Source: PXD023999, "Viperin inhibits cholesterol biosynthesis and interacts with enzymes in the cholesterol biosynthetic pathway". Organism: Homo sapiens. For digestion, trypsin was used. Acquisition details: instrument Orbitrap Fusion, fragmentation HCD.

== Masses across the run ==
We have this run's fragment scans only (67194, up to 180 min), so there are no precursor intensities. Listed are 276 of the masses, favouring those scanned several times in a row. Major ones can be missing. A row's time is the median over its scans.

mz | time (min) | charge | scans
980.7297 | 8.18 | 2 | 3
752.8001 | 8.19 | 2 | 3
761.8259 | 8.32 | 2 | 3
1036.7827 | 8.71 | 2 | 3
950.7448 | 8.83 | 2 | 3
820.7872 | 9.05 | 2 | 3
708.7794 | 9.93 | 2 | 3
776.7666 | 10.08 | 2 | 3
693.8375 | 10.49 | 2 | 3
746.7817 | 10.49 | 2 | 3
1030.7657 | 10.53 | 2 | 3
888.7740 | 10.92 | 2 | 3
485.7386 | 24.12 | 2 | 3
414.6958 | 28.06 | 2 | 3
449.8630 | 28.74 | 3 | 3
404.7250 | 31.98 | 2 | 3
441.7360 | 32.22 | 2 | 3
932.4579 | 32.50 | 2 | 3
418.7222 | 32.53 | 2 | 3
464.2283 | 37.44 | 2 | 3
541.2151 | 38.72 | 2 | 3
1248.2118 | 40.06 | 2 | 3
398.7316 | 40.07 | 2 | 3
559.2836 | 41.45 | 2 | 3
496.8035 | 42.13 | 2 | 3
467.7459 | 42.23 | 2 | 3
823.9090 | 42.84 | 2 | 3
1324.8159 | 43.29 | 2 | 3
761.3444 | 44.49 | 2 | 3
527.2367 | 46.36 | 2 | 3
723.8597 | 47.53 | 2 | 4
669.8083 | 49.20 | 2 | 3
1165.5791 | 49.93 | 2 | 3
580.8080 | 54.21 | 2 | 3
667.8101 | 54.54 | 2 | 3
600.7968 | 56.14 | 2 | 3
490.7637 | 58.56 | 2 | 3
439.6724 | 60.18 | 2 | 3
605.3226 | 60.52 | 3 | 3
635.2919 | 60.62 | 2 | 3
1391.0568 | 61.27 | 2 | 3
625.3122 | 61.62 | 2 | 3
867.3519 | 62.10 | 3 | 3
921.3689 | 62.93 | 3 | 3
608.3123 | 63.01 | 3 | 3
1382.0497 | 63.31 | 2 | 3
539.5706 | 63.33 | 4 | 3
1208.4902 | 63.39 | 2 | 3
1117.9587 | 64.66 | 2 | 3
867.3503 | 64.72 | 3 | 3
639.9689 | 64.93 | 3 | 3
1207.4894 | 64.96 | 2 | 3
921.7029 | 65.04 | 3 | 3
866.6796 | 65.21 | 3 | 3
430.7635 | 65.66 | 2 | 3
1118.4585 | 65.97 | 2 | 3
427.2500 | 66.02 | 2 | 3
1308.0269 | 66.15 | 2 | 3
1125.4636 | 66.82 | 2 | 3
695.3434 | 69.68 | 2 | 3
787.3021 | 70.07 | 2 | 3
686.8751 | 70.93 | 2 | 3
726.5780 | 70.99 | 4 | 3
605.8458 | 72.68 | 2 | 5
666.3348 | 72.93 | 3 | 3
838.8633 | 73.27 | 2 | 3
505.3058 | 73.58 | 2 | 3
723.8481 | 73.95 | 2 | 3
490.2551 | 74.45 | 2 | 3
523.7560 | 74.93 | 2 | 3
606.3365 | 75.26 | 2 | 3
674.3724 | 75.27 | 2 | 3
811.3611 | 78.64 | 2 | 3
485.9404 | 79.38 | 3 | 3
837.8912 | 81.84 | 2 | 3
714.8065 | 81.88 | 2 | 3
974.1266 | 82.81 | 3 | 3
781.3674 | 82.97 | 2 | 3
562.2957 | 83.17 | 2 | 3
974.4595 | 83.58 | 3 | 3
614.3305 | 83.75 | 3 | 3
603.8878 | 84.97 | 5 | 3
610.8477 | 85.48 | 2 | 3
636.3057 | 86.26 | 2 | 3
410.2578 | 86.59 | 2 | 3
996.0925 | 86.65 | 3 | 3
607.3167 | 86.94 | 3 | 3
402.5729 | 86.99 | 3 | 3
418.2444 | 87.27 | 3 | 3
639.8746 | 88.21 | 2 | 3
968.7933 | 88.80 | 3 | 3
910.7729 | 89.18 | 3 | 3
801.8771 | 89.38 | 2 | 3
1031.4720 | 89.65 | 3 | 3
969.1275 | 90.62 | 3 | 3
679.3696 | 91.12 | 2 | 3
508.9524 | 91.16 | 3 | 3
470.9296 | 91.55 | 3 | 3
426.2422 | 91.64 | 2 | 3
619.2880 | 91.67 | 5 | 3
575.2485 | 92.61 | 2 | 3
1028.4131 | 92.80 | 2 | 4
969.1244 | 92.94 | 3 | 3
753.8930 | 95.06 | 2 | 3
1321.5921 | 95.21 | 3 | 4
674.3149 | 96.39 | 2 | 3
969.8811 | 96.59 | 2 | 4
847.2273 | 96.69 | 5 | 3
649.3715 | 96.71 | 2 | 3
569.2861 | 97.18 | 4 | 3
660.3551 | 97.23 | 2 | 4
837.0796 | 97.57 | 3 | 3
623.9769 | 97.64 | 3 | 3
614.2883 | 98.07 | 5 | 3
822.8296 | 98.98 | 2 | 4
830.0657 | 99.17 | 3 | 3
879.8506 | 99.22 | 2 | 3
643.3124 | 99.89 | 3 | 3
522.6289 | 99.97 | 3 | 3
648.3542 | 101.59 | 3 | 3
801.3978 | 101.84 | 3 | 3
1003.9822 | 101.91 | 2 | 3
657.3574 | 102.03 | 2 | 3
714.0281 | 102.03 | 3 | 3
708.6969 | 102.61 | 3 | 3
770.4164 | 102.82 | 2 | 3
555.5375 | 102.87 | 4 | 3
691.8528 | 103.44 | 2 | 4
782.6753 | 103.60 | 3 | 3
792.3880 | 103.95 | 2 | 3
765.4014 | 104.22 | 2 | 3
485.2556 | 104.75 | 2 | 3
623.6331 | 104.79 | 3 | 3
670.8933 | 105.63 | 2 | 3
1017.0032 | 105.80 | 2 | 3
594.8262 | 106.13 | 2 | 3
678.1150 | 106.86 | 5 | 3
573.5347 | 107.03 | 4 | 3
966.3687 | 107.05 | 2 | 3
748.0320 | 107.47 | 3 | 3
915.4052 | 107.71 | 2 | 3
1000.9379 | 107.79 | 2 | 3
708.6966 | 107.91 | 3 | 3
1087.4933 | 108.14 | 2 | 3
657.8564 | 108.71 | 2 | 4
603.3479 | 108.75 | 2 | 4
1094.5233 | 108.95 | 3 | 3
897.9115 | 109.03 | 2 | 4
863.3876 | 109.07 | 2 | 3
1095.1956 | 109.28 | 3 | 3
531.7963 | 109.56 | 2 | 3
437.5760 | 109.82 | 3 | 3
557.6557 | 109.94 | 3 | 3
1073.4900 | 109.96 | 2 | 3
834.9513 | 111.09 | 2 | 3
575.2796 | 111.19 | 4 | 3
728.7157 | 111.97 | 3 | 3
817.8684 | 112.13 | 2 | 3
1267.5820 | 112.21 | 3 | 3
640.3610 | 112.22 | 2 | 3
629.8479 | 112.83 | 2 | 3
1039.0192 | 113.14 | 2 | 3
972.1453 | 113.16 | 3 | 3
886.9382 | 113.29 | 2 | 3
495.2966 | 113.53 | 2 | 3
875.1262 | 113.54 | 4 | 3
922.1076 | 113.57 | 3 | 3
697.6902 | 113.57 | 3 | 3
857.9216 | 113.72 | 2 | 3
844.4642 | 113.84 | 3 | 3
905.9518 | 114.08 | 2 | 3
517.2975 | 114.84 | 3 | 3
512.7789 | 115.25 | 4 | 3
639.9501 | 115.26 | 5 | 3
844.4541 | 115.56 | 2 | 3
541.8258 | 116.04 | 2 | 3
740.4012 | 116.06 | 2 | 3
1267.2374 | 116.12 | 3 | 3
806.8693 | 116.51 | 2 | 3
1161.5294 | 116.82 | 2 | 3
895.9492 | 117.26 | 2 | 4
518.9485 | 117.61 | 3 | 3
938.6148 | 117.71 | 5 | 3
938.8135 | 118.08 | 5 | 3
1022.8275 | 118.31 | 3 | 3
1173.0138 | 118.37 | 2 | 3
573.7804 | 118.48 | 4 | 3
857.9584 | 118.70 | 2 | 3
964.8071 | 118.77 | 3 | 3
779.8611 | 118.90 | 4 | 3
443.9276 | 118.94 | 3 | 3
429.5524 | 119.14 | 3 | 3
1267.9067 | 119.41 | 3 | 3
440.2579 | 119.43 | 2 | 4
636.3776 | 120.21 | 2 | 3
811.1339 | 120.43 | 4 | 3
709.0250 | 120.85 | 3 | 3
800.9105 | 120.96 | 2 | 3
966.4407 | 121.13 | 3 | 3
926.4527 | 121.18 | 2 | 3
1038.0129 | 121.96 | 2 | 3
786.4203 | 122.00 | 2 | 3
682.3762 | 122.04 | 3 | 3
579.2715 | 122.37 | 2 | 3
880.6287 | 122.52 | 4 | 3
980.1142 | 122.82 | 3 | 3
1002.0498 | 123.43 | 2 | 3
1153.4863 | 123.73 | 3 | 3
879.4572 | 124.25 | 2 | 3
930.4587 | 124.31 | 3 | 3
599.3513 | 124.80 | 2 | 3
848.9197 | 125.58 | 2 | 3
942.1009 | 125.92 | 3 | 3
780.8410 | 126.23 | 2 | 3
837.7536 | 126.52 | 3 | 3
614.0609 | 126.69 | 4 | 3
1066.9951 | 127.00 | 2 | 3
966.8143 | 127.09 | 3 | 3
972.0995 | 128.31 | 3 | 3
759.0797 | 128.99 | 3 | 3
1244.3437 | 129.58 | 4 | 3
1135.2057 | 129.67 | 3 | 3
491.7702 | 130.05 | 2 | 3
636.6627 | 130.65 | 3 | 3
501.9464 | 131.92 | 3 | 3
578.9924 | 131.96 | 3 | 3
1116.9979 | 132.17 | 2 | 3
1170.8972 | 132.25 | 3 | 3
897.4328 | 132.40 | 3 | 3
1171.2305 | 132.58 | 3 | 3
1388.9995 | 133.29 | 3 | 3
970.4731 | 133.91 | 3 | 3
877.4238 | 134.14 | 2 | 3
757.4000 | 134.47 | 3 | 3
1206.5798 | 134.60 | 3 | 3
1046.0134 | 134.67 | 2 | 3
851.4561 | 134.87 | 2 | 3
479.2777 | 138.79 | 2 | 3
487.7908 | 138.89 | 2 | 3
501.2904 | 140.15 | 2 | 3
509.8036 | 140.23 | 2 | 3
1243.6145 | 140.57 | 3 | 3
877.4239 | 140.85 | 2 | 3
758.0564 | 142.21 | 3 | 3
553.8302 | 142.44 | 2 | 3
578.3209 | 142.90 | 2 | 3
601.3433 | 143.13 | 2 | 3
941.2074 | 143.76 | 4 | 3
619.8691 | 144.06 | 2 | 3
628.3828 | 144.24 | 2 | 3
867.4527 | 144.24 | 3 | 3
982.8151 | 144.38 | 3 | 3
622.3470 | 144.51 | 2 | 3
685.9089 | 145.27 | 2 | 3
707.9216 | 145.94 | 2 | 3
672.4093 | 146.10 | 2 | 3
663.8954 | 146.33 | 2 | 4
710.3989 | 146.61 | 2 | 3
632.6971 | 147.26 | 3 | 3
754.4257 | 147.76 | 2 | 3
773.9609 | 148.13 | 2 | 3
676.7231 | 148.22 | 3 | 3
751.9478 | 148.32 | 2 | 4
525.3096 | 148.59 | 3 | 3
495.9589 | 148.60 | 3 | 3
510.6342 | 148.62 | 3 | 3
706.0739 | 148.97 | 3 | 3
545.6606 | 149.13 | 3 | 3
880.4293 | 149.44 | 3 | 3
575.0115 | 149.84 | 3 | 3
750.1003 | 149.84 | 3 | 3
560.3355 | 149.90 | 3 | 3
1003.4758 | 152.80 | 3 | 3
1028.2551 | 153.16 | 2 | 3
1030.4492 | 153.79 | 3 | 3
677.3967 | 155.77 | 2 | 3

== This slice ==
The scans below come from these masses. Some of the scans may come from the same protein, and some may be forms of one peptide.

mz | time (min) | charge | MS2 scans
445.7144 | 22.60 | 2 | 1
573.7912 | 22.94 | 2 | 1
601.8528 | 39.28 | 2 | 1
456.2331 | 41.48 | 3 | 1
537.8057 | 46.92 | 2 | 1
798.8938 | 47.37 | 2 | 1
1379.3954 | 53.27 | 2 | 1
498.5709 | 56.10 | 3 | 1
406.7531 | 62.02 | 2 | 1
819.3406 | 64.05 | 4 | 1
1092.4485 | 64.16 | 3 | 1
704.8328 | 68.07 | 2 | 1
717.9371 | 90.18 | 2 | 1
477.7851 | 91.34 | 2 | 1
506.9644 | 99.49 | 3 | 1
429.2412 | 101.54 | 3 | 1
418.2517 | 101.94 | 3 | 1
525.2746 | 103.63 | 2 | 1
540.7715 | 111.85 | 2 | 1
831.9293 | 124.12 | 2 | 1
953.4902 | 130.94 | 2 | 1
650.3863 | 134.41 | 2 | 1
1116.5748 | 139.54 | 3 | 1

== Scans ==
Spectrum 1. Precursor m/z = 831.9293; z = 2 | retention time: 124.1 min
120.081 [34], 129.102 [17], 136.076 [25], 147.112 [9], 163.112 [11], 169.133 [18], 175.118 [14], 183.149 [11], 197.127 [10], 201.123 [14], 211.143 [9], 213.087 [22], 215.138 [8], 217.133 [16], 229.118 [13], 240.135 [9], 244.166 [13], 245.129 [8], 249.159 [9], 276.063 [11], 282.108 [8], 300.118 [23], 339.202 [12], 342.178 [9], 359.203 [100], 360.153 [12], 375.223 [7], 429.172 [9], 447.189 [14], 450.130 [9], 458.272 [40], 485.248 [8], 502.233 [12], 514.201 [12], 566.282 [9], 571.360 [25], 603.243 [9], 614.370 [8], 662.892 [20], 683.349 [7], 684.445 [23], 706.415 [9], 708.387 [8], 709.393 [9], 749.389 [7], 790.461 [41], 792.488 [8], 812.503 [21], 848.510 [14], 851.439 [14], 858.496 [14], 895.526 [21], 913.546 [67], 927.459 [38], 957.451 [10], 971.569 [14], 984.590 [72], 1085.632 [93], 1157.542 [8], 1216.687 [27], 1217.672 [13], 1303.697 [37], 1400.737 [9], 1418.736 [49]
Assignments: 175.118 -> y1 | 359.203 -> y3 | 458.272 -> y4 | 571.360 -> y5 | 684.445 -> y6 | 812.503 -> y7 | 913.546 -> y8 | 984.590 -> y9 | 1085.632 -> y10 | 1216.687 -> y11 | 1303.697 -> y12 | 1418.736 -> y13 | 245.129 -> b2 | 360.153 -> b3 | 447.189 -> b4 | 342.178 -> y3-NH3 | 895.526 -> y8-H2O | 1400.737 -> y13-H2O | 749.389 -> y14-H2O²⁺ | 429.172 -> b4-H2O | 217.133 -> a2 | 169.133 -> int. VP-CO | 197.127 -> int. VP | 213.087 -> int. PD | 282.108 -> int. PDS-H2O | 300.118 -> int. PDS | 603.243 -> int. PDSMTA | 120.081 -> immonium F
Matches: {"FPDSMTATQLLVPSR": "99%"}
Protein: RNA-binding protein 39 (RBM39, Q14498)

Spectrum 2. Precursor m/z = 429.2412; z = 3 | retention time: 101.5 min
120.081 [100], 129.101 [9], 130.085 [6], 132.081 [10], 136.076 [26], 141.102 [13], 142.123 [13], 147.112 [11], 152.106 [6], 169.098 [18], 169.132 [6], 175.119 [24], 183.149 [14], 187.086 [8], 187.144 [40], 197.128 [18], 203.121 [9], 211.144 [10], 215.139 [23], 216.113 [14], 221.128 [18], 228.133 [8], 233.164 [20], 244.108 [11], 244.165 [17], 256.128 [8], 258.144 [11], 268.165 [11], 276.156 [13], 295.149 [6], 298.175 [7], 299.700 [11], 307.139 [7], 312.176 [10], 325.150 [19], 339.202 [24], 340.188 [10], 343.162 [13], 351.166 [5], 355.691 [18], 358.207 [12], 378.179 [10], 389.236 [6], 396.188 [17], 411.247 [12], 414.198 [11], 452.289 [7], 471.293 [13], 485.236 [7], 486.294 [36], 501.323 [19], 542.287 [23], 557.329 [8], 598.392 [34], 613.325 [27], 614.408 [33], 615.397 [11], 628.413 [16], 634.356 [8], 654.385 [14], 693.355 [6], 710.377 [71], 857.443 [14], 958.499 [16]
Assignments: 175.119 -> y1 | 312.176 -> y2 | 411.247 -> y3 | 542.287 -> y4 | 613.325 -> y5 | 710.377 -> y6 | 355.691 -> y6²⁺ | 857.443 -> y7 | 958.499 -> y8 | 215.139 -> b2 | 295.149 -> y2-NH3 | 693.355 -> y6-NH3 | 197.128 -> b2-H2O | 187.144 -> a2 | 120.081 -> immonium F
Matches: {"LTITFPAMVHR": "99%"}
Protein: DNA-directed RNA polymerase I subunit RPA1 (POLR1A, O95602)

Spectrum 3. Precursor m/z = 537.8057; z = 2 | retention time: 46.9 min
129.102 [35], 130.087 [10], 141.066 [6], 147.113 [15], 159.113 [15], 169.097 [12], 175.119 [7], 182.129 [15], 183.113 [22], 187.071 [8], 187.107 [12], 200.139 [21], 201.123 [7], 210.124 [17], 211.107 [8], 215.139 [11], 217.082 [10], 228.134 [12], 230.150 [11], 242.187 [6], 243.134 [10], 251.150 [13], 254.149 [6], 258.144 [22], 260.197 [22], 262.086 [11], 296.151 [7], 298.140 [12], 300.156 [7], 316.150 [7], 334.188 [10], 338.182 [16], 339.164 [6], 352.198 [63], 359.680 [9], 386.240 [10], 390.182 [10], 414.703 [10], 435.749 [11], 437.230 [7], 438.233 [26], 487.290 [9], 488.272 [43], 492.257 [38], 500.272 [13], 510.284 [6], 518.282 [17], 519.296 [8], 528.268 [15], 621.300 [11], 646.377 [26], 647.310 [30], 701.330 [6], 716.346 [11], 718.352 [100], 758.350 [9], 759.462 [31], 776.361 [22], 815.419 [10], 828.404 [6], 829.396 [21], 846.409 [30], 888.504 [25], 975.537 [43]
Assignments: 147.113 -> y1 | 260.197 -> y2 | 518.282 -> y4 | 646.377 -> y5 | 759.462 -> y6 | 888.504 -> y7 | 975.537 -> y8 | 488.272 -> y8²⁺ | 187.107 -> b2 | 316.150 -> b3 | 815.419 -> b7 | 129.102 -> y1-H2O | 130.087 -> y1-NH3 | 242.187 -> y2-H2O | 500.272 -> y4-H2O | 435.749 -> y7-H2O²⁺ | 169.097 -> b2-H2O | 298.140 -> b3-H2O | 159.113 -> a2
Matches: {"VSELKEELK": "99%"}
Protein: Heterogeneous nuclear ribonucleoprotein U (HNRNPU, Q00839)

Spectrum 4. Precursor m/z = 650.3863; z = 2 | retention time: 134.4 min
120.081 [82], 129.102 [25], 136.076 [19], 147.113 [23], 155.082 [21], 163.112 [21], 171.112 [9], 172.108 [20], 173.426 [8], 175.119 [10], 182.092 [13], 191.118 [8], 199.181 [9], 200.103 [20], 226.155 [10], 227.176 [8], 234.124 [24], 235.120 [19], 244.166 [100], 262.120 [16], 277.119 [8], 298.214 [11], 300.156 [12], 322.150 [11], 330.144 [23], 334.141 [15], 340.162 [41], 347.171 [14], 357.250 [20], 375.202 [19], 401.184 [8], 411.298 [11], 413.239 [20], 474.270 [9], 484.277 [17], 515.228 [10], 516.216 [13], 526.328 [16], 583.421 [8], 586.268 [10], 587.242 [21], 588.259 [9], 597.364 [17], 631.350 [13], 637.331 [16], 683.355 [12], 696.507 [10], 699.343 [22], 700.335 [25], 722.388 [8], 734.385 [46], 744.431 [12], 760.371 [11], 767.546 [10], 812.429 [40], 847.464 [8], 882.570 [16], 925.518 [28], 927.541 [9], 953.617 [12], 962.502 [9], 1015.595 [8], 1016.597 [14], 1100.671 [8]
Assignments: 147.113 -> y1 | 244.166 -> y2 | 357.250 -> y3 | 583.421 -> y5 | 696.507 -> y6 | 767.546 -> y7 | 882.570 -> y8 | 953.617 -> y9 | 1100.671 -> y10 | 200.103 -> b2 | 347.171 -> b3 | 129.102 -> y1-H2O | 226.155 -> y2-H2O | 182.092 -> b2-H2O | 330.144 -> b3-NH3 | 401.184 -> b4-NH3 | 515.228 -> b5-H2O | 516.216 -> b5-NH3 | 586.268 -> b6-H2O | 587.242 -> b6-NH3 | 699.343 -> b7-H2O | 700.335 -> b7-NH3 | 812.429 -> b8-H2O | 925.518 -> b9-H2O | 172.108 -> a2 | 199.181 -> int. LL-CO | 227.176 -> int. LL | 298.214 -> int. ALL | 300.156 -> int. DAL | 334.141 -> int. FAD | 411.298 -> int. ALLI | 413.239 -> int. DALL | 120.081 -> immonium F
Matches: {"QAFADALLIIPK": "99%"}
Protein: T-complex protein 1 subunit zeta (CCT6A, P40227) (or a close relative)

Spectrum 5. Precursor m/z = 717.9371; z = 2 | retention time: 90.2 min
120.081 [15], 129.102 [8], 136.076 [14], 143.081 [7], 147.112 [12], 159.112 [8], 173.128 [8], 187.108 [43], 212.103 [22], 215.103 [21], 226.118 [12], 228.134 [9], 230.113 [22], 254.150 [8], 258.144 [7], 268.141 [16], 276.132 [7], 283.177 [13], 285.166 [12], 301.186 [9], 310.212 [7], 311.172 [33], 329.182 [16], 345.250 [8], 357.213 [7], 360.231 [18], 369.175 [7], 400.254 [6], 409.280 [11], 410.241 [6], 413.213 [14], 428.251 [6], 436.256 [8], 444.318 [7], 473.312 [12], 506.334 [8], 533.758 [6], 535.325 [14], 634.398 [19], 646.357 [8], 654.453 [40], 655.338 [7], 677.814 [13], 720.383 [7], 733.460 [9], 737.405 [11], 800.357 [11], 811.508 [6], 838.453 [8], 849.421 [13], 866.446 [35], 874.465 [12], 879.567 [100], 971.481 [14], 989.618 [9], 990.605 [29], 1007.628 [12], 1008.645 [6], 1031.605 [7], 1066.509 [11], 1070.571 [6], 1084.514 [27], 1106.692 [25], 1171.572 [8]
Assignments: 147.112 -> y1 | 345.250 -> y3 | 444.318 -> y4 | 654.453 -> y6 | 879.567 -> y8 | 1007.628 -> y9 | 1106.692 -> y10 | 143.081 -> b2 | 230.113 -> b3 | 329.182 -> b4 | 428.251 -> b5 | 129.102 -> y1-H2O | 990.605 -> y9-NH3 | 212.103 -> b3-H2O | 311.172 -> b4-H2O | 410.241 -> b5-H2O | 301.186 -> a4 | 400.254 -> a5 | 258.144 -> int. ASV | 310.212 -> int. PLV | 357.213 -> int. ASVV | 409.280 -> int. PLVV | 436.256 -> int. PQPL | 535.325 -> int. PQPLV
Matches: {"AASVVQPQPLVVVK": "99%"}
Protein: Bromodomain-containing protein 4 (BRD4, O60885)

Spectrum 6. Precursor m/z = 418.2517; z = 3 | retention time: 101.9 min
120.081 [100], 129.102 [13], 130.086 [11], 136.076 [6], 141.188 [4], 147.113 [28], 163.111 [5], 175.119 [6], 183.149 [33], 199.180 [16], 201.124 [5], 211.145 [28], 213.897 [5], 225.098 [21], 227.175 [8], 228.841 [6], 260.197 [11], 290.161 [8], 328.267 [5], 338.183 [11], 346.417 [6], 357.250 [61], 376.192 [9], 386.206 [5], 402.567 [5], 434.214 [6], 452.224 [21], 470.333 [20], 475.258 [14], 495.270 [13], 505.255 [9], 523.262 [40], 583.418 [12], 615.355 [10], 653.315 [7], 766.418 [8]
Assignments: 147.113 -> y1 | 260.197 -> y2 | 357.250 -> y3 | 470.333 -> y4 | 583.418 -> y5 | 225.098 -> b2 | 338.183 -> b3 | 452.224 -> b4 | 523.262 -> b5 | 129.102 -> y1-H2O | 130.086 -> y1-NH3 | 434.214 -> b4-H2O | 505.255 -> b5-H2O | 495.270 -> a5 | 183.149 -> int. LP-CO | 199.180 -> int. LL-CO | 201.124 -> int. SL | 211.145 -> int. LP | 227.175 -> int. LL | 386.206 -> int. SLNA | 120.081 -> immonium F
Matches: {"HSLNAFLLPIK": "99%"}
Protein: GMP synthase [glutamine-hydrolyzing] (GMPS, P49915)

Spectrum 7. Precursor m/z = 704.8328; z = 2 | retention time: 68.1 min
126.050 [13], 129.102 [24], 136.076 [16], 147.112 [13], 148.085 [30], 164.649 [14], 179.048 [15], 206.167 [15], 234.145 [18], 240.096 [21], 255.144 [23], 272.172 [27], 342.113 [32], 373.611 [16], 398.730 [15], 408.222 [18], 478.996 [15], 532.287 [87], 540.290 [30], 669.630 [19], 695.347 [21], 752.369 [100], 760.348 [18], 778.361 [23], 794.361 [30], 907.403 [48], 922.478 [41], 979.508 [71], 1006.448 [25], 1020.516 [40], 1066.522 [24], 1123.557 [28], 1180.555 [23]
Assignments: 272.172 -> y2 | 532.287 -> y4 | 695.347 -> y5 | 752.369 -> y6 | 922.478 -> y8 | 979.508 -> y9 | 1066.522 -> y10 | 1123.557 -> y11 | 1180.555 -> y12 | 255.144 -> y2-NH3 | 136.076 -> immonium Y
Matches: {"GGGGGGSGGIGYPYPR": "99%"}
Protein: Heterogeneous nuclear ribonucleoprotein U (HNRNPU, Q00839)

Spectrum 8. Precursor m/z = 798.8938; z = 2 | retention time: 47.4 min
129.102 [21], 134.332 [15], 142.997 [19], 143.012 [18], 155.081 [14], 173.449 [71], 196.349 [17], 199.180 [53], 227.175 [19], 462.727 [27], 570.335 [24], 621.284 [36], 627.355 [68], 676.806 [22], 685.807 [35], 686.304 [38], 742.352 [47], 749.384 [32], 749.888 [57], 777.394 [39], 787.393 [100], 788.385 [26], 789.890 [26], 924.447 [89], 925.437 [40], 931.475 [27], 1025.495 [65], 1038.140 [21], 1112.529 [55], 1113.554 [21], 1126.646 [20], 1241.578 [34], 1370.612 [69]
Assignments: 570.335 -> y5 | 627.355 -> y6 | 787.393 -> y7 | 924.447 -> y8 | 462.727 -> y8²⁺ | 1025.495 -> y9 | 1112.529 -> y10 | 1241.578 -> y11 | 621.284 -> y11²⁺ | 1370.612 -> y12 | 685.807 -> y12²⁺ | 742.352 -> y13²⁺ | 227.175 -> b2 | 676.806 -> y12-H2O²⁺ | 199.180 -> a2 | 789.890 -> precursor-H2O²⁺ | 155.081 -> int. GP | 686.304 -> y12²⁺+i
Matches: {"IIEESTHC[+57.0215]GPQAVR": "99%"}
Protein: DNA-directed RNA polymerase I subunit RPA1 (POLR1A, O95602)

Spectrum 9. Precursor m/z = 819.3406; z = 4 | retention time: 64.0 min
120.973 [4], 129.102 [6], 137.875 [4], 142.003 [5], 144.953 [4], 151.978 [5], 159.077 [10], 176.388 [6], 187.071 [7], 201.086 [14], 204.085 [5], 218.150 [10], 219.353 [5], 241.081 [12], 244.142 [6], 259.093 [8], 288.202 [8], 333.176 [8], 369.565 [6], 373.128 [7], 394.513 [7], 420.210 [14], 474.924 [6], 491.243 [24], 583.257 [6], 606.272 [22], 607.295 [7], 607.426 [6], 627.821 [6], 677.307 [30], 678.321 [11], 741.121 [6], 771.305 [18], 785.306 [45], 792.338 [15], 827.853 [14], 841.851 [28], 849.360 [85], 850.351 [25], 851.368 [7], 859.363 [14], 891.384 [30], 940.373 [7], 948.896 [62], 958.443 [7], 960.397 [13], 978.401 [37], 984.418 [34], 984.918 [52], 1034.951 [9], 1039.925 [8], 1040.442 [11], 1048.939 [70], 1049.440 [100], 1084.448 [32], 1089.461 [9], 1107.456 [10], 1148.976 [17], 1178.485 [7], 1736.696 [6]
Assignments: 218.150 -> y2 | 333.176 -> y3 | 420.210 -> y4 | 491.243 -> y5 | 606.272 -> y6 | 677.307 -> y7 | 792.338 -> y8 | 849.360 -> y9 | 978.401 -> y10 | 1107.456 -> y11 | 1178.485 -> y12 | 244.142 -> b2 | 859.363 -> b8 | 785.306 -> b14²⁺ | 841.851 -> b15²⁺ | 891.384 -> b16²⁺ | 948.896 -> b17²⁺ | 984.418 -> b18²⁺ | 1048.939 -> b19²⁺ | 1084.448 -> b20²⁺ | 1148.976 -> b21²⁺ | 129.102 -> y1-H2O | 960.397 -> y10-H2O | 940.373 -> b17-NH3²⁺ | 1039.925 -> b19-H2O²⁺ | 159.077 -> int. AS | 187.071 -> int. GE | 201.086 -> int. AE | 241.081 -> int. EE-H2O | 259.093 -> int. EE | 984.918 -> b18²⁺+i | 1049.440 -> b19²⁺+i
Matches: {"SRGEQEGDEEEEGHIVDAEAEEGDADASDAK": "99%"}
Protein: DNA-directed RNA polymerase I subunit RPA1 (POLR1A, O95602)

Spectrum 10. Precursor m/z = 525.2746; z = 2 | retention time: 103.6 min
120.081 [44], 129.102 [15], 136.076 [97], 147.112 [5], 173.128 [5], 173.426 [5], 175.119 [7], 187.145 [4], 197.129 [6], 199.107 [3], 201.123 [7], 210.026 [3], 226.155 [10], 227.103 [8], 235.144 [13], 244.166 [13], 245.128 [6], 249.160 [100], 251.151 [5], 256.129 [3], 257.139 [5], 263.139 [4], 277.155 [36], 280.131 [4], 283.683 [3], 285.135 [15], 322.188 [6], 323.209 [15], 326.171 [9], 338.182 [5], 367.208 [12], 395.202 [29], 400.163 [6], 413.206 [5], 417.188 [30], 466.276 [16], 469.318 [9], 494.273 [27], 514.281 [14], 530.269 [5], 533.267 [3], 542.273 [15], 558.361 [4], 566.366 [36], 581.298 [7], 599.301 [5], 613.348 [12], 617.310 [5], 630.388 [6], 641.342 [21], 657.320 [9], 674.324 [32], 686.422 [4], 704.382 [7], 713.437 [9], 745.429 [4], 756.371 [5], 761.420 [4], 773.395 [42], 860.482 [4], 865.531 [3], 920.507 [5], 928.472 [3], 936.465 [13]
Assignments: 280.131 -> y2 | 417.188 -> y3 | 530.269 -> y4 | 617.310 -> y5 | 674.324 -> y6 | 773.395 -> y7 | 936.465 -> y8 | 277.155 -> b2 | 400.163 -> y3-NH3 | 599.301 -> y5-H2O | 756.371 -> y7-NH3 | 249.160 -> a2 | 173.128 -> int. SL-CO | 201.123 -> int. SL | 235.144 -> int. YV-CO | 251.151 -> int. LH | 257.139 -> int. HF-CO | 263.139 -> int. YV | 285.135 -> int. HF | 338.182 -> int. SLH | 395.202 -> int. GSLH | 120.081 -> immonium F | 136.076 -> immonium Y
Matches: {"LYVGSLHFN": "99%"}
Protein: RNA-binding protein 39 (RBM39, Q14498) (or a close relative)

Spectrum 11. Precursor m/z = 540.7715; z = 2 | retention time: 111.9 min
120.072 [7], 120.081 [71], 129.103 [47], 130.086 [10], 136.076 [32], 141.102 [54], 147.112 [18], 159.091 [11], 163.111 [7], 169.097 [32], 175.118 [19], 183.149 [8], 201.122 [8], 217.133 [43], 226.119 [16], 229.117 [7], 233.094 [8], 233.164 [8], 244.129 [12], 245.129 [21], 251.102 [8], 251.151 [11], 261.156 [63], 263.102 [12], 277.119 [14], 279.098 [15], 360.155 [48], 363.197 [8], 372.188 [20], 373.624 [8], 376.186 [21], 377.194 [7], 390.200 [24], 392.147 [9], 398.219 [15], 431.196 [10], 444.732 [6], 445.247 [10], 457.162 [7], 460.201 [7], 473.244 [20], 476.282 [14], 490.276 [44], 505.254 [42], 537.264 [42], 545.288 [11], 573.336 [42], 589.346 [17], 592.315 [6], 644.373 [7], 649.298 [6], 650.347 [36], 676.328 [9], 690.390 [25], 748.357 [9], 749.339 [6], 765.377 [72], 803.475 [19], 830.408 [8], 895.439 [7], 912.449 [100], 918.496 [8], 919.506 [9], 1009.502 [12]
Assignments: 147.112 -> y1 | 261.156 -> y2 | 390.200 -> y3 | 537.264 -> y4 | 650.347 -> y5 | 765.377 -> y6 | 912.449 -> y7 | 1009.502 -> y8 | 505.254 -> y8²⁺ | 169.097 -> b2 | 431.196 -> b4 | 129.103 -> y1-H2O | 130.086 -> y1-NH3 | 244.129 -> y2-NH3 | 372.188 -> y3-H2O | 748.357 -> y6-NH3 | 141.102 -> a2 | 201.122 -> int. DL-CO | 217.133 -> int. PF-CO | 229.117 -> int. DL | 245.129 -> int. PF | 263.102 -> int. FD | 277.119 -> int. FE | 360.155 -> int. PFD | 376.186 -> int. FDL | 120.081 -> immonium F
Matches: {"APFDLFENK": "99%"}
Protein: Heat shock protein HSP 90-beta (HSP90AB1, P08238) (or a close relative)

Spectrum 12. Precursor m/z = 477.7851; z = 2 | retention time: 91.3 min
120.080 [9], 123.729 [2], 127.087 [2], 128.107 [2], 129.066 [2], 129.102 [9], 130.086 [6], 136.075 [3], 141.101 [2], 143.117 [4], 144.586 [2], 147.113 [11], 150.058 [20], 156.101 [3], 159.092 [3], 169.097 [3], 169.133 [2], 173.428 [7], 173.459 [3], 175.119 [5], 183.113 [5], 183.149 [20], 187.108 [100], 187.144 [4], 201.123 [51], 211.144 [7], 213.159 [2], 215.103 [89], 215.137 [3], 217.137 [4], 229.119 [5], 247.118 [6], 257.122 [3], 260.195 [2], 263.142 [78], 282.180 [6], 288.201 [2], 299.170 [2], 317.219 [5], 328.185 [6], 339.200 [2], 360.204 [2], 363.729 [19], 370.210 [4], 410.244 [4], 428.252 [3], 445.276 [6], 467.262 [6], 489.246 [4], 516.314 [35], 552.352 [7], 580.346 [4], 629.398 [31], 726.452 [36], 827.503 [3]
Assignments: 147.113 -> y1 | 260.195 -> y2 | 317.219 -> y3 | 445.276 -> y4 | 516.314 -> y5 | 629.398 -> y6 | 726.452 -> y7 | 363.729 -> y7²⁺ | 229.119 -> b2 | 129.102 -> y1-H2O | 130.086 -> y1-NH3 | 428.252 -> y4-NH3 | 201.123 -> a2 | 257.122 -> int. AQG | 282.180 -> int. PLA | 299.170 -> int. QGI | 370.210 -> int. LAQG | 467.262 -> int. PLAQG | 580.346 -> int. PLAQGI
Matches: {"DLPLAQGIK": "99%"}
Protein: Alpha-aminoadipic semialdehyde dehydrogenase (ALDH7A1, P49419)

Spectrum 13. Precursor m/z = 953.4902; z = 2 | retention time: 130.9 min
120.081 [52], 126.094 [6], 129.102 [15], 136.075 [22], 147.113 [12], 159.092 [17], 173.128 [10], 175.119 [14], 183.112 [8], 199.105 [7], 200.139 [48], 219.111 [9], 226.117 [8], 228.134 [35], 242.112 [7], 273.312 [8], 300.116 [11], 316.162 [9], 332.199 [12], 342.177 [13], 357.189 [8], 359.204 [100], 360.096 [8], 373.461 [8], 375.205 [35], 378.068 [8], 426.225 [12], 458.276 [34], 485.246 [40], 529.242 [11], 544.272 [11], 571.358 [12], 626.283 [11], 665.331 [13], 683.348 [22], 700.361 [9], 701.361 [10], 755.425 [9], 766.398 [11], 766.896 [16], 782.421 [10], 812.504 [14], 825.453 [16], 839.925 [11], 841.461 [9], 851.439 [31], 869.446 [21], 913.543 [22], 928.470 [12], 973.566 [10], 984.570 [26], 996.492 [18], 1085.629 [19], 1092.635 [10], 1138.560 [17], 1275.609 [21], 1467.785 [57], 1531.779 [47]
Compared with scan 1, the neutral mass is about 243.12 Da heavier. Recurring here: that scan's y1, y3, y4, y5, y7, y8, y9 and y10.
Assignments: 175.119 -> y1 | 359.204 -> y3 | 458.276 -> y4 | 571.358 -> y5 | 812.504 -> y7 | 913.543 -> y8 | 984.570 -> y9 | 1085.629 -> y10 | 1531.779 -> y14 | 766.398 -> y14²⁺ | 839.925 -> y15²⁺ | 228.134 -> b2 | 375.205 -> b3 | 342.177 -> y3-NH3 | 1467.785 -> y14-CH4SO | 357.189 -> b3-H2O | 200.139 -> a2 | 120.081 -> immonium F | 766.896 -> y14²⁺+i
Matches: {"NLFPDSM[+15.9949]TATQLLVPSR": "99%"}
Protein: RNA-binding protein 39 (RBM39, Q14498)

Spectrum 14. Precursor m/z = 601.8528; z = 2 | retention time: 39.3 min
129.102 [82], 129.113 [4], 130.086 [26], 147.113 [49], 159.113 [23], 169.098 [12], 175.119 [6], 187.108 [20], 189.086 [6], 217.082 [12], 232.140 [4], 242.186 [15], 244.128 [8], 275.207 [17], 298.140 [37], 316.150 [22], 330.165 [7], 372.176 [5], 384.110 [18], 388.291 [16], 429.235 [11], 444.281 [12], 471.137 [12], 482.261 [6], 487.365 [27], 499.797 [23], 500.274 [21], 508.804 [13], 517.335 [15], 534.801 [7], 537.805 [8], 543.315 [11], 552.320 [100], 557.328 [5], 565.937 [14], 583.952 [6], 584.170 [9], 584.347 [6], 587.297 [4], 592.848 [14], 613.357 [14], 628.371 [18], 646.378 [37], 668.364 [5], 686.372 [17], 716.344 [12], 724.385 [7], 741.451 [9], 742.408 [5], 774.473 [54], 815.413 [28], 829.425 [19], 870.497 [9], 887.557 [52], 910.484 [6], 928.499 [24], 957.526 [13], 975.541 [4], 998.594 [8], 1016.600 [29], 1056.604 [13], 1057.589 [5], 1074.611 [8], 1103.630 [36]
Compared with scan 3, this peptide measures about 128.09 Da heavier. Shared peaks include that scan's b2, b3, b7 and y1. Moved by the same mass: scan 3's y2 to 388.291 (y3 here), y4 to 646.378 (y5 here), y5 to 774.473 (y6 here), y6 to 887.557 (y7 here), y7 to 1016.600 (y8 here).
Assignments: 147.113 -> y1 | 275.207 -> y2 | 388.291 -> y3 | 517.335 -> y4 | 646.378 -> y5 | 774.473 -> y6 | 887.557 -> y7 | 444.281 -> y7²⁺ | 1016.600 -> y8 | 508.804 -> y8²⁺ | 1103.630 -> y9 | 552.320 -> y9²⁺ | 187.108 -> b2 | 316.150 -> b3 | 429.235 -> b4 | 557.328 -> b5 | 686.372 -> b6 | 815.413 -> b7 | 928.499 -> b8 | 129.102 -> y1-H2O | 130.086 -> y1-NH3 | 628.371 -> y5-H2O | 998.594 -> y8-H2O | 499.797 -> y8-H2O²⁺ | 543.315 -> y9-H2O²⁺ | 169.098 -> b2-H2O | 298.140 -> b3-H2O | 668.364 -> b6-H2O | 910.484 -> b8-H2O | 159.113 -> a2 | 592.848 -> precursor-H2O²⁺ | 189.086 -> int. SE-CO | 217.082 -> int. SE | 242.186 -> int. LK | 330.165 -> int. SEL | 372.176 -> int. EEL | 500.274 -> int. ELKE
Matches: {"VSELKEELKK": "99%"}
Protein: Heterogeneous nuclear ribonucleoprotein U (HNRNPU, Q00839)

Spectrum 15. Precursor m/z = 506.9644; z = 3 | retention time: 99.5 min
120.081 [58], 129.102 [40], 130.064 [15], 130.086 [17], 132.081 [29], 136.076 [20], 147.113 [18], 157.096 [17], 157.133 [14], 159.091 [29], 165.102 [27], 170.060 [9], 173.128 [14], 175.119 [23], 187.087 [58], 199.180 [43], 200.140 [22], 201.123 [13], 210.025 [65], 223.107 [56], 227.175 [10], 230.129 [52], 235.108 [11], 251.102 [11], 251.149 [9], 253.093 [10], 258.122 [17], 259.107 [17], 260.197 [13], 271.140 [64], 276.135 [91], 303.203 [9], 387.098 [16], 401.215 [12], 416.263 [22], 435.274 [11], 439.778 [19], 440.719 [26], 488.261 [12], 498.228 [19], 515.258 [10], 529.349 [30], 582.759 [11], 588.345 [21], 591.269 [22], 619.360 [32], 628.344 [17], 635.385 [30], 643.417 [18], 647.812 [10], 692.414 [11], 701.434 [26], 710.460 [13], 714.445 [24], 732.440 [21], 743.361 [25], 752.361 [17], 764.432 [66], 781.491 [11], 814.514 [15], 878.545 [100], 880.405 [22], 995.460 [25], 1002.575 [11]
Assignments: 147.113 -> y1 | 260.197 -> y2 | 710.460 -> y6 | 781.491 -> y7 | 878.545 -> y8 | 439.778 -> y8²⁺ | 258.122 -> b2 | 129.102 -> y1-H2O | 130.086 -> y1-NH3 | 515.258 -> b10-H2O²⁺ | 230.129 -> a2 | 159.091 -> immonium W
Matches: {"AWGVNLPAHTVIIK": "90%"}
Protein: U5 small nuclear ribonucleoprotein 200 kDa helicase (SNRNP200, O75643)

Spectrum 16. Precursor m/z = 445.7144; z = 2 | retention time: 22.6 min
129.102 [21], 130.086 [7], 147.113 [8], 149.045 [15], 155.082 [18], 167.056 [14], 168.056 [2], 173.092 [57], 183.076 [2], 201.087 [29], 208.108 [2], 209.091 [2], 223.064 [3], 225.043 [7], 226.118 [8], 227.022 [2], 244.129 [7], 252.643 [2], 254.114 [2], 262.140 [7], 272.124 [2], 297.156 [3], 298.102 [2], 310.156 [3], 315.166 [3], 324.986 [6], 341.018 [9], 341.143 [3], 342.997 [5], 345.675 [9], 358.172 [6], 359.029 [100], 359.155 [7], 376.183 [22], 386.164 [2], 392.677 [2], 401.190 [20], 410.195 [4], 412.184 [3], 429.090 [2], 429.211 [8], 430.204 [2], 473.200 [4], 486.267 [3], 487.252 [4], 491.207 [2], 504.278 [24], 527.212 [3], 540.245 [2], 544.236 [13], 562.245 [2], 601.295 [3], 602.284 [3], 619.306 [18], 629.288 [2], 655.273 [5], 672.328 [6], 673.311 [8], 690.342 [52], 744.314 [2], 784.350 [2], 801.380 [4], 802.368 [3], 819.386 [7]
Assignments: 147.113 -> y1 | 262.140 -> y2 | 376.183 -> y3 | 504.278 -> y4 | 252.643 -> y4²⁺ | 619.306 -> y5 | 310.156 -> y5²⁺ | 690.342 -> y6 | 345.675 -> y6²⁺ | 819.386 -> y7 | 410.195 -> y7²⁺ | 201.087 -> b2 | 272.124 -> b3 | 629.288 -> b6 | 744.314 -> b7 | 129.102 -> y1-H2O | 130.086 -> y1-NH3 | 358.172 -> y3-H2O | 359.155 -> y3-NH3 | 486.267 -> y4-H2O | 487.252 -> y4-NH3 | 601.295 -> y5-H2O | 602.284 -> y5-NH3 | 672.328 -> y6-H2O | 673.311 -> y6-NH3 | 801.380 -> y7-H2O | 401.190 -> y7-H2O²⁺ | 183.076 -> b2-H2O | 254.114 -> b3-H2O | 173.092 -> a2 | 244.129 -> a3 | 315.166 -> int. ADK | 429.211 -> int. ADKN | 473.200 -> int. DKND
Matches: {"AEADKNDK": "99%"}
Protein: Heat shock protein HSP 90-beta (HSP90AB1, P08238) (or a close relative)

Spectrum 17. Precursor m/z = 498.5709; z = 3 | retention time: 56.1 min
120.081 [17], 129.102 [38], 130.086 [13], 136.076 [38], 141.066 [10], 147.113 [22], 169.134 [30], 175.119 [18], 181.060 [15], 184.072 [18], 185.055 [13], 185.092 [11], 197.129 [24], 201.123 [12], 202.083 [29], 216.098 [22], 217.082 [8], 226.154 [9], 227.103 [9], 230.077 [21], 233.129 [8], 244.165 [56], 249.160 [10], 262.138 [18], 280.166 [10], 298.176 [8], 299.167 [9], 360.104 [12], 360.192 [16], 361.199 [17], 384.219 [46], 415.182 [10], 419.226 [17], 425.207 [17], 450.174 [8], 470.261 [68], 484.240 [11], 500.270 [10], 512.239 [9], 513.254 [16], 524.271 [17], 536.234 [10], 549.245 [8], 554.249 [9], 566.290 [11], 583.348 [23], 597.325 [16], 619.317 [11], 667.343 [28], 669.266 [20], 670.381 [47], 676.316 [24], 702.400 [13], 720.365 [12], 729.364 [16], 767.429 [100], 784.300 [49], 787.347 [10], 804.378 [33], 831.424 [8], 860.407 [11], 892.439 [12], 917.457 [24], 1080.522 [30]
Assignments: 147.113 -> y1 | 262.138 -> y2 | 425.207 -> y3 | 554.249 -> y4 | 669.266 -> y5 | 784.300 -> y6 | 500.270 -> b4 | 597.325 -> b5 | 299.167 -> b5²⁺ | 129.102 -> y1-H2O | 130.086 -> y1-NH3 | 536.234 -> y4-H2O | 136.076 -> immonium Y
Matches: {"IKEEPLDDEYDK": "99%"}
Protein: Zinc finger MYM-type protein 4 (ZMYM4, Q5VZL5)

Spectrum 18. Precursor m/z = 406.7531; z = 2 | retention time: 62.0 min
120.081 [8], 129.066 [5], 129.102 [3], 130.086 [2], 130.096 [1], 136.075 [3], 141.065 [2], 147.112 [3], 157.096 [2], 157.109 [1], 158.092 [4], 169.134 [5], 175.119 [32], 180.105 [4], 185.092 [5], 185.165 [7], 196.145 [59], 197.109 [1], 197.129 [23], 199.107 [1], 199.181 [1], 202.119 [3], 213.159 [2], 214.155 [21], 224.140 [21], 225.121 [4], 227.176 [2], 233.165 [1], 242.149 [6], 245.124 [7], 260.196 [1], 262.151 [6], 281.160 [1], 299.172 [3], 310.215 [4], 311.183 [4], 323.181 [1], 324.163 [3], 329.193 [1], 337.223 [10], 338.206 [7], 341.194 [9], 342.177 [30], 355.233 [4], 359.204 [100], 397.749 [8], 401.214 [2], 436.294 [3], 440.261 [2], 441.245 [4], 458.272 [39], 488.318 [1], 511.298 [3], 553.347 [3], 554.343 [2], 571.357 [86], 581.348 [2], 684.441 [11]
Against scan 1, the neutral mass is about 850.35 Da lighter. The peaks in common include scan 1's y1, y3, y4, y5 and y6.
Assignments: 175.119 -> y1 | 262.151 -> y2 | 359.204 -> y3 | 458.272 -> y4 | 571.357 -> y5 | 684.441 -> y6 | 242.149 -> b2 | 355.233 -> b3 | 157.109 -> y1-H2O | 158.092 -> y1-NH3 | 245.124 -> y2-NH3 | 341.194 -> y3-H2O | 342.177 -> y3-NH3 | 440.261 -> y4-H2O | 441.245 -> y4-NH3 | 553.347 -> y5-H2O | 224.140 -> b2-H2O | 225.121 -> b2-NH3 | 337.223 -> b3-H2O | 338.206 -> b3-NH3 | 436.294 -> b4-H2O | 214.155 -> a2 | 397.749 -> precursor-H2O²⁺ | 157.096 -> int. PS-CO | 169.134 -> int. VP-CO | 185.092 -> int. PS | 185.165 -> int. LV-CO | 197.129 -> int. VP | 199.181 -> int. LL-CO | 213.159 -> int. LV | 227.176 -> int. LL | 310.215 -> int. LVP
Matches: {"QLLVPSR": "99%"}
Protein: RNA-binding protein 39 (RBM39, Q14498)

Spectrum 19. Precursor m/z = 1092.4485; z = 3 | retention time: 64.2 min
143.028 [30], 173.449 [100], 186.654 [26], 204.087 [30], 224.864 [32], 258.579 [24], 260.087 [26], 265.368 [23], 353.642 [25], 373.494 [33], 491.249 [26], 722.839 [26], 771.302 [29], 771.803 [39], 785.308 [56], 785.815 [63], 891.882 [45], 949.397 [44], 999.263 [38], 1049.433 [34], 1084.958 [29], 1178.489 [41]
Assignments: 491.249 -> y5 | 1178.489 -> y12 | 785.815 -> b14²⁺ | 891.882 -> b16²⁺ | 949.397 -> b17²⁺ | 1049.433 -> b19²⁺ | 1084.958 -> b20²⁺
Matches: {"SRGEQ[+0.9840]EGDEEEEGHIVDAEAEEGDADASDAK": "45%"}
Protein: DNA-directed RNA polymerase I subunit RPA1 (POLR1A, O95602), if the peptide is right

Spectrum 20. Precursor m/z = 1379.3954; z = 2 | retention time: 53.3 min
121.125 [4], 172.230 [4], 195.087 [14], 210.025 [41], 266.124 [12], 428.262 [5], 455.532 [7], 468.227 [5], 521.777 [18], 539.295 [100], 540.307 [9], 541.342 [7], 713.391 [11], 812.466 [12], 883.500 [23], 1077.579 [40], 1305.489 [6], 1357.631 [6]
Assignments: -
Matches: not identified

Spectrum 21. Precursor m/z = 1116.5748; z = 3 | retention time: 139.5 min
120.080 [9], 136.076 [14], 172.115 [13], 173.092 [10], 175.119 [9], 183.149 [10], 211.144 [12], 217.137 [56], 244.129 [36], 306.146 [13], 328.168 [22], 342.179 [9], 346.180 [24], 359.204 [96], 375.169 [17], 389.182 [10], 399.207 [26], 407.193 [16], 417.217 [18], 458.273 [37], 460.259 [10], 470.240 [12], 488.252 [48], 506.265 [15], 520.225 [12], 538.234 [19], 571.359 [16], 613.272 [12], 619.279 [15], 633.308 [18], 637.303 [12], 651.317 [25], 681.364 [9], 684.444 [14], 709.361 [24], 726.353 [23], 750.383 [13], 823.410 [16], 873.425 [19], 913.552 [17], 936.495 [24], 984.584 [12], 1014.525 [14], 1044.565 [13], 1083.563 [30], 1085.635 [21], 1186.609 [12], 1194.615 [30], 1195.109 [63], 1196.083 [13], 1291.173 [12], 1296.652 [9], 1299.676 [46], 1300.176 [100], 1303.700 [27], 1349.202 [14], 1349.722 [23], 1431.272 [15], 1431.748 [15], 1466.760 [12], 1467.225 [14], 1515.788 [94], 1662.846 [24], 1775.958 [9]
Compared with scan 1, the neutral mass is about 1684.86 Da heavier. Recurring here: that scan's y3, y4, y5, y6, y8, y9, y10 and y12.
Assignments: 175.119 -> y1 | 359.204 -> y3 | 458.273 -> y4 | 571.359 -> y5 | 684.444 -> y6 | 913.552 -> y8 | 984.584 -> y9 | 1085.635 -> y10 | 1303.700 -> y12 | 1515.788 -> y14 | 1662.846 -> y15 | 1775.958 -> y16 | 1194.615 -> y21²⁺ | 1299.676 -> y23²⁺ | 1349.202 -> y24²⁺ | 346.180 -> b3 | 417.217 -> b4 | 488.252 -> b5 | 651.317 -> b6 | 750.383 -> b7 | 342.179 -> y3-NH3 | 823.410 -> y15-NH3²⁺ | 936.495 -> y17-H2O²⁺ | 1291.173 -> y23-NH3²⁺ | 328.168 -> b3-H2O | 399.207 -> b4-H2O | 470.240 -> b5-H2O | 633.308 -> b6-H2O | 217.137 -> a2 | 460.259 -> a5 | 173.092 -> int. TA | 183.149 -> int. PL-CO | 211.144 -> int. PL | 244.129 -> int. TAA | 306.146 -> int. AAY | 407.193 -> int. TAAY | 613.272 -> int. PTYHN | 726.353 -> int. PTYHNL | 120.080 -> immonium F | 136.076 -> immonium Y | 1195.109 -> y21²⁺+i | 1300.176 -> y23²⁺+i
Matches: {"MITAAYVPLPTYHNLFPDSMTATQLLVPSR": "99%"}
Protein: RNA-binding protein 39 (RBM39, Q14498)

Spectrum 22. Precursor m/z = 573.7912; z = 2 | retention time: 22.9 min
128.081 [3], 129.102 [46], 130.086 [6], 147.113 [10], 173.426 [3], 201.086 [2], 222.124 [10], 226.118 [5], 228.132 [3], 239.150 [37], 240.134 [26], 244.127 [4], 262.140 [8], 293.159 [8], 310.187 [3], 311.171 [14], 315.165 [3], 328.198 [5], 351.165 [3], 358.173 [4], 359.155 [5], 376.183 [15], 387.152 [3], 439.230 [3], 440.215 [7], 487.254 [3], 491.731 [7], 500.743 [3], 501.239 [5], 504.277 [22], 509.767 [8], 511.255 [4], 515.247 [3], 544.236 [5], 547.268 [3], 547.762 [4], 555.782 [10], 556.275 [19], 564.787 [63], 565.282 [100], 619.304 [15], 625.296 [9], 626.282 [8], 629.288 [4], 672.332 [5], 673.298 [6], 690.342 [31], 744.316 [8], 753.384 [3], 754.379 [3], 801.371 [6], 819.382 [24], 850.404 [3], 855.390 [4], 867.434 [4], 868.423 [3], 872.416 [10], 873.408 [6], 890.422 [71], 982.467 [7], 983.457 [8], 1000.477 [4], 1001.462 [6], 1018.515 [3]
Relative to scan 16, this peptide measures about 256.15 Da heavier. Shared peaks include scan 16's y1, y2, y3, y4, y5, y6 and y7. Moved by the same mass: that scan's b7 to 1000.477 (b9 here).
Assignments: 147.113 -> y1 | 262.140 -> y2 | 376.183 -> y3 | 504.277 -> y4 | 619.304 -> y5 | 690.342 -> y6 | 819.382 -> y7 | 890.422 -> y8 | 1018.515 -> y9 | 509.767 -> y9²⁺ | 328.198 -> b3 | 1000.477 -> b9 | 500.743 -> b9²⁺ | 129.102 -> y1-H2O | 130.086 -> y1-NH3 | 244.127 -> y2-H2O | 358.173 -> y3-H2O | 359.155 -> y3-NH3 | 487.254 -> y4-NH3 | 672.332 -> y6-H2O | 801.371 -> y7-H2O | 872.416 -> y8-H2O | 239.150 -> b2-H2O | 240.134 -> b2-NH3 | 310.187 -> b3-H2O | 311.171 -> b3-NH3 | 439.230 -> b4-H2O | 440.215 -> b4-NH3 | 511.255 -> b5-NH3 | 625.296 -> b6-H2O | 626.282 -> b6-NH3 | 753.384 -> b7-H2O | 754.379 -> b7-NH3 | 867.434 -> b8-H2O | 868.423 -> b8-NH3 | 982.467 -> b9-H2O | 491.731 -> b9-H2O²⁺ | 564.787 -> precursor-H2O²⁺ | 565.282 -> precursor-NH3²⁺ | 201.086 -> int. AE | 315.165 -> int. ADK | 387.152 -> int. AEAD
Matches: {"QKAEADKNDK": "99%"}
Protein: Heat shock protein HSP 90-beta (HSP90AB1, P08238) (or a close relative)

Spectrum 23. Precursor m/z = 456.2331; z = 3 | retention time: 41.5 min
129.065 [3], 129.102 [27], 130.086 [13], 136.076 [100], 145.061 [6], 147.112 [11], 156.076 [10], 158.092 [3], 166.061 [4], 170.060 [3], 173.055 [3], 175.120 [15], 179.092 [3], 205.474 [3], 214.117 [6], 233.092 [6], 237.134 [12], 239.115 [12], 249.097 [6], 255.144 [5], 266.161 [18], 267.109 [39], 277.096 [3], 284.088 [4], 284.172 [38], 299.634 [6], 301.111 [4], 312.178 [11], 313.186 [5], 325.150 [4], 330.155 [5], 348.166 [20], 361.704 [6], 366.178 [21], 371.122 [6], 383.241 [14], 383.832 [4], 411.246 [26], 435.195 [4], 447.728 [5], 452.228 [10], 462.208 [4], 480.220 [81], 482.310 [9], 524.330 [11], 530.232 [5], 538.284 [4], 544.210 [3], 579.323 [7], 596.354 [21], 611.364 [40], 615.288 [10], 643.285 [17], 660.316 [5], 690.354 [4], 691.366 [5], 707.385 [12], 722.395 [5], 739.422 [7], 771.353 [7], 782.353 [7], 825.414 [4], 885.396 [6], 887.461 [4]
Assignments: 147.112 -> y1 | 284.172 -> y2 | 383.241 -> y3 | 482.310 -> y4 | 596.354 -> y5 | 267.109 -> b2 | 366.178 -> b3 | 480.220 -> b4 | 643.285 -> b5 | 771.353 -> b6 | 885.396 -> b7 | 129.102 -> y1-H2O | 130.086 -> y1-NH3 | 266.161 -> y2-H2O | 579.323 -> y5-NH3 | 707.385 -> y6-NH3 | 249.097 -> b2-H2O | 348.166 -> b3-H2O | 462.208 -> b4-H2O | 239.115 -> a2 | 452.228 -> a4 | 615.288 -> a5 | 214.117 -> int. VN | 237.134 -> int. VH | 313.186 -> int. NVV | 136.076 -> immonium Y
Matches: {"HEVNYQNVVHK": "99%"}
Protein: Zinc finger MYM-type protein 4 (ZMYM4, Q5VZL5)

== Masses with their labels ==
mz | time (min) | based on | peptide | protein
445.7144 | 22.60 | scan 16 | AEADKNDK | HSP90AB1 (or a close relative)
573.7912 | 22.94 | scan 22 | QKAEADKNDK | HSP90AB1 (or a close relative)
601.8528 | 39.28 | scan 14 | VSELKEELKK | HNRNPU
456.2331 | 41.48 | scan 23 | HEVNYQNVVHK | ZMYM4
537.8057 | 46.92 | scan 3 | VSELKEELK | HNRNPU
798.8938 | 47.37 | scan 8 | IIEESTHC[+57.0215]GPQAVR | POLR1A
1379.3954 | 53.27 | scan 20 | unknown | -
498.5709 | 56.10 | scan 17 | IKEEPLDDEYDK | ZMYM4
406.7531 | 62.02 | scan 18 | QLLVPSR | RBM39
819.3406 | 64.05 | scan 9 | SRGEQEGDEEEEGHIVDAEAEEGDADASDAK | POLR1A
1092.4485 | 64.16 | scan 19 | SRGEQ[+0.9840]EGDEEEEGHIVDAEAEEGDADASDAK (only a guess) | POLR1A, if the peptide is right
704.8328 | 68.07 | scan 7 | GGGGGGSGGIGYPYPR | HNRNPU
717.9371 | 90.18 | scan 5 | AASVVQPQPLVVVK | BRD4
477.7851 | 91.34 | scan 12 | DLPLAQGIK | ALDH7A1
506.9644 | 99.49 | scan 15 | AWGVNLPAHTVIIK | SNRNP200
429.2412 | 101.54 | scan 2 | LTITFPAMVHR | POLR1A
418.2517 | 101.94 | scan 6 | HSLNAFLLPIK | GMPS
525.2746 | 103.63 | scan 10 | LYVGSLHFN | RBM39 (or a close relative)
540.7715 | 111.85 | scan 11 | APFDLFENK | HSP90AB1 (or a close relative)
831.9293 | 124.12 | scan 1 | FPDSMTATQLLVPSR | RBM39
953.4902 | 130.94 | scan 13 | NLFPDSM[+15.9949]TATQLLVPSR | RBM39
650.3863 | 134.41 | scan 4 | QAFADALLIIPK | CCT6A (or a close relative)
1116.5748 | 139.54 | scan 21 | MITAAYVPLPTYHNLFPDSMTATQLLVPSR | RBM39

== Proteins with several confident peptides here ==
- Scans 1, 10, 13, 18 and 21: 5 peptides of RNA-binding protein 39 (RBM39, Q14498). These scans cover residues 252-260 and 500-529 of its 530 residues. 1 of the peptides could also come from a close relative.
- Scans 2, 8 and 9: 3 peptides of DNA-directed RNA polymerase I subunit RPA1 (POLR1A, O95602). These scans cover residues 223-233, 815-828 and 1386-1416 of its 1720 residues. Scan 19 may belong here too.
- Scans 3, 7 and 14: 3 peptides of Heterogeneous nuclear ribonucleoprotein U (HNRNPU, Q00839). These scans cover residues 13-22 and 740-755 of its 825 residues.
- Scans 11, 16 and 22: 3 peptides of Heat shock protein HSP 90-beta (HSP90AB1, P08238). These scans cover residues 339-347 and 640-649 of its 724 residues. Each could also come from a close relative.
- Scans 17 and 23: 2 peptides of Zinc finger MYM-type protein 4 (ZMYM4, Q5VZL5). These scans cover residues 249-260 and 455-465 of its 1548 residues.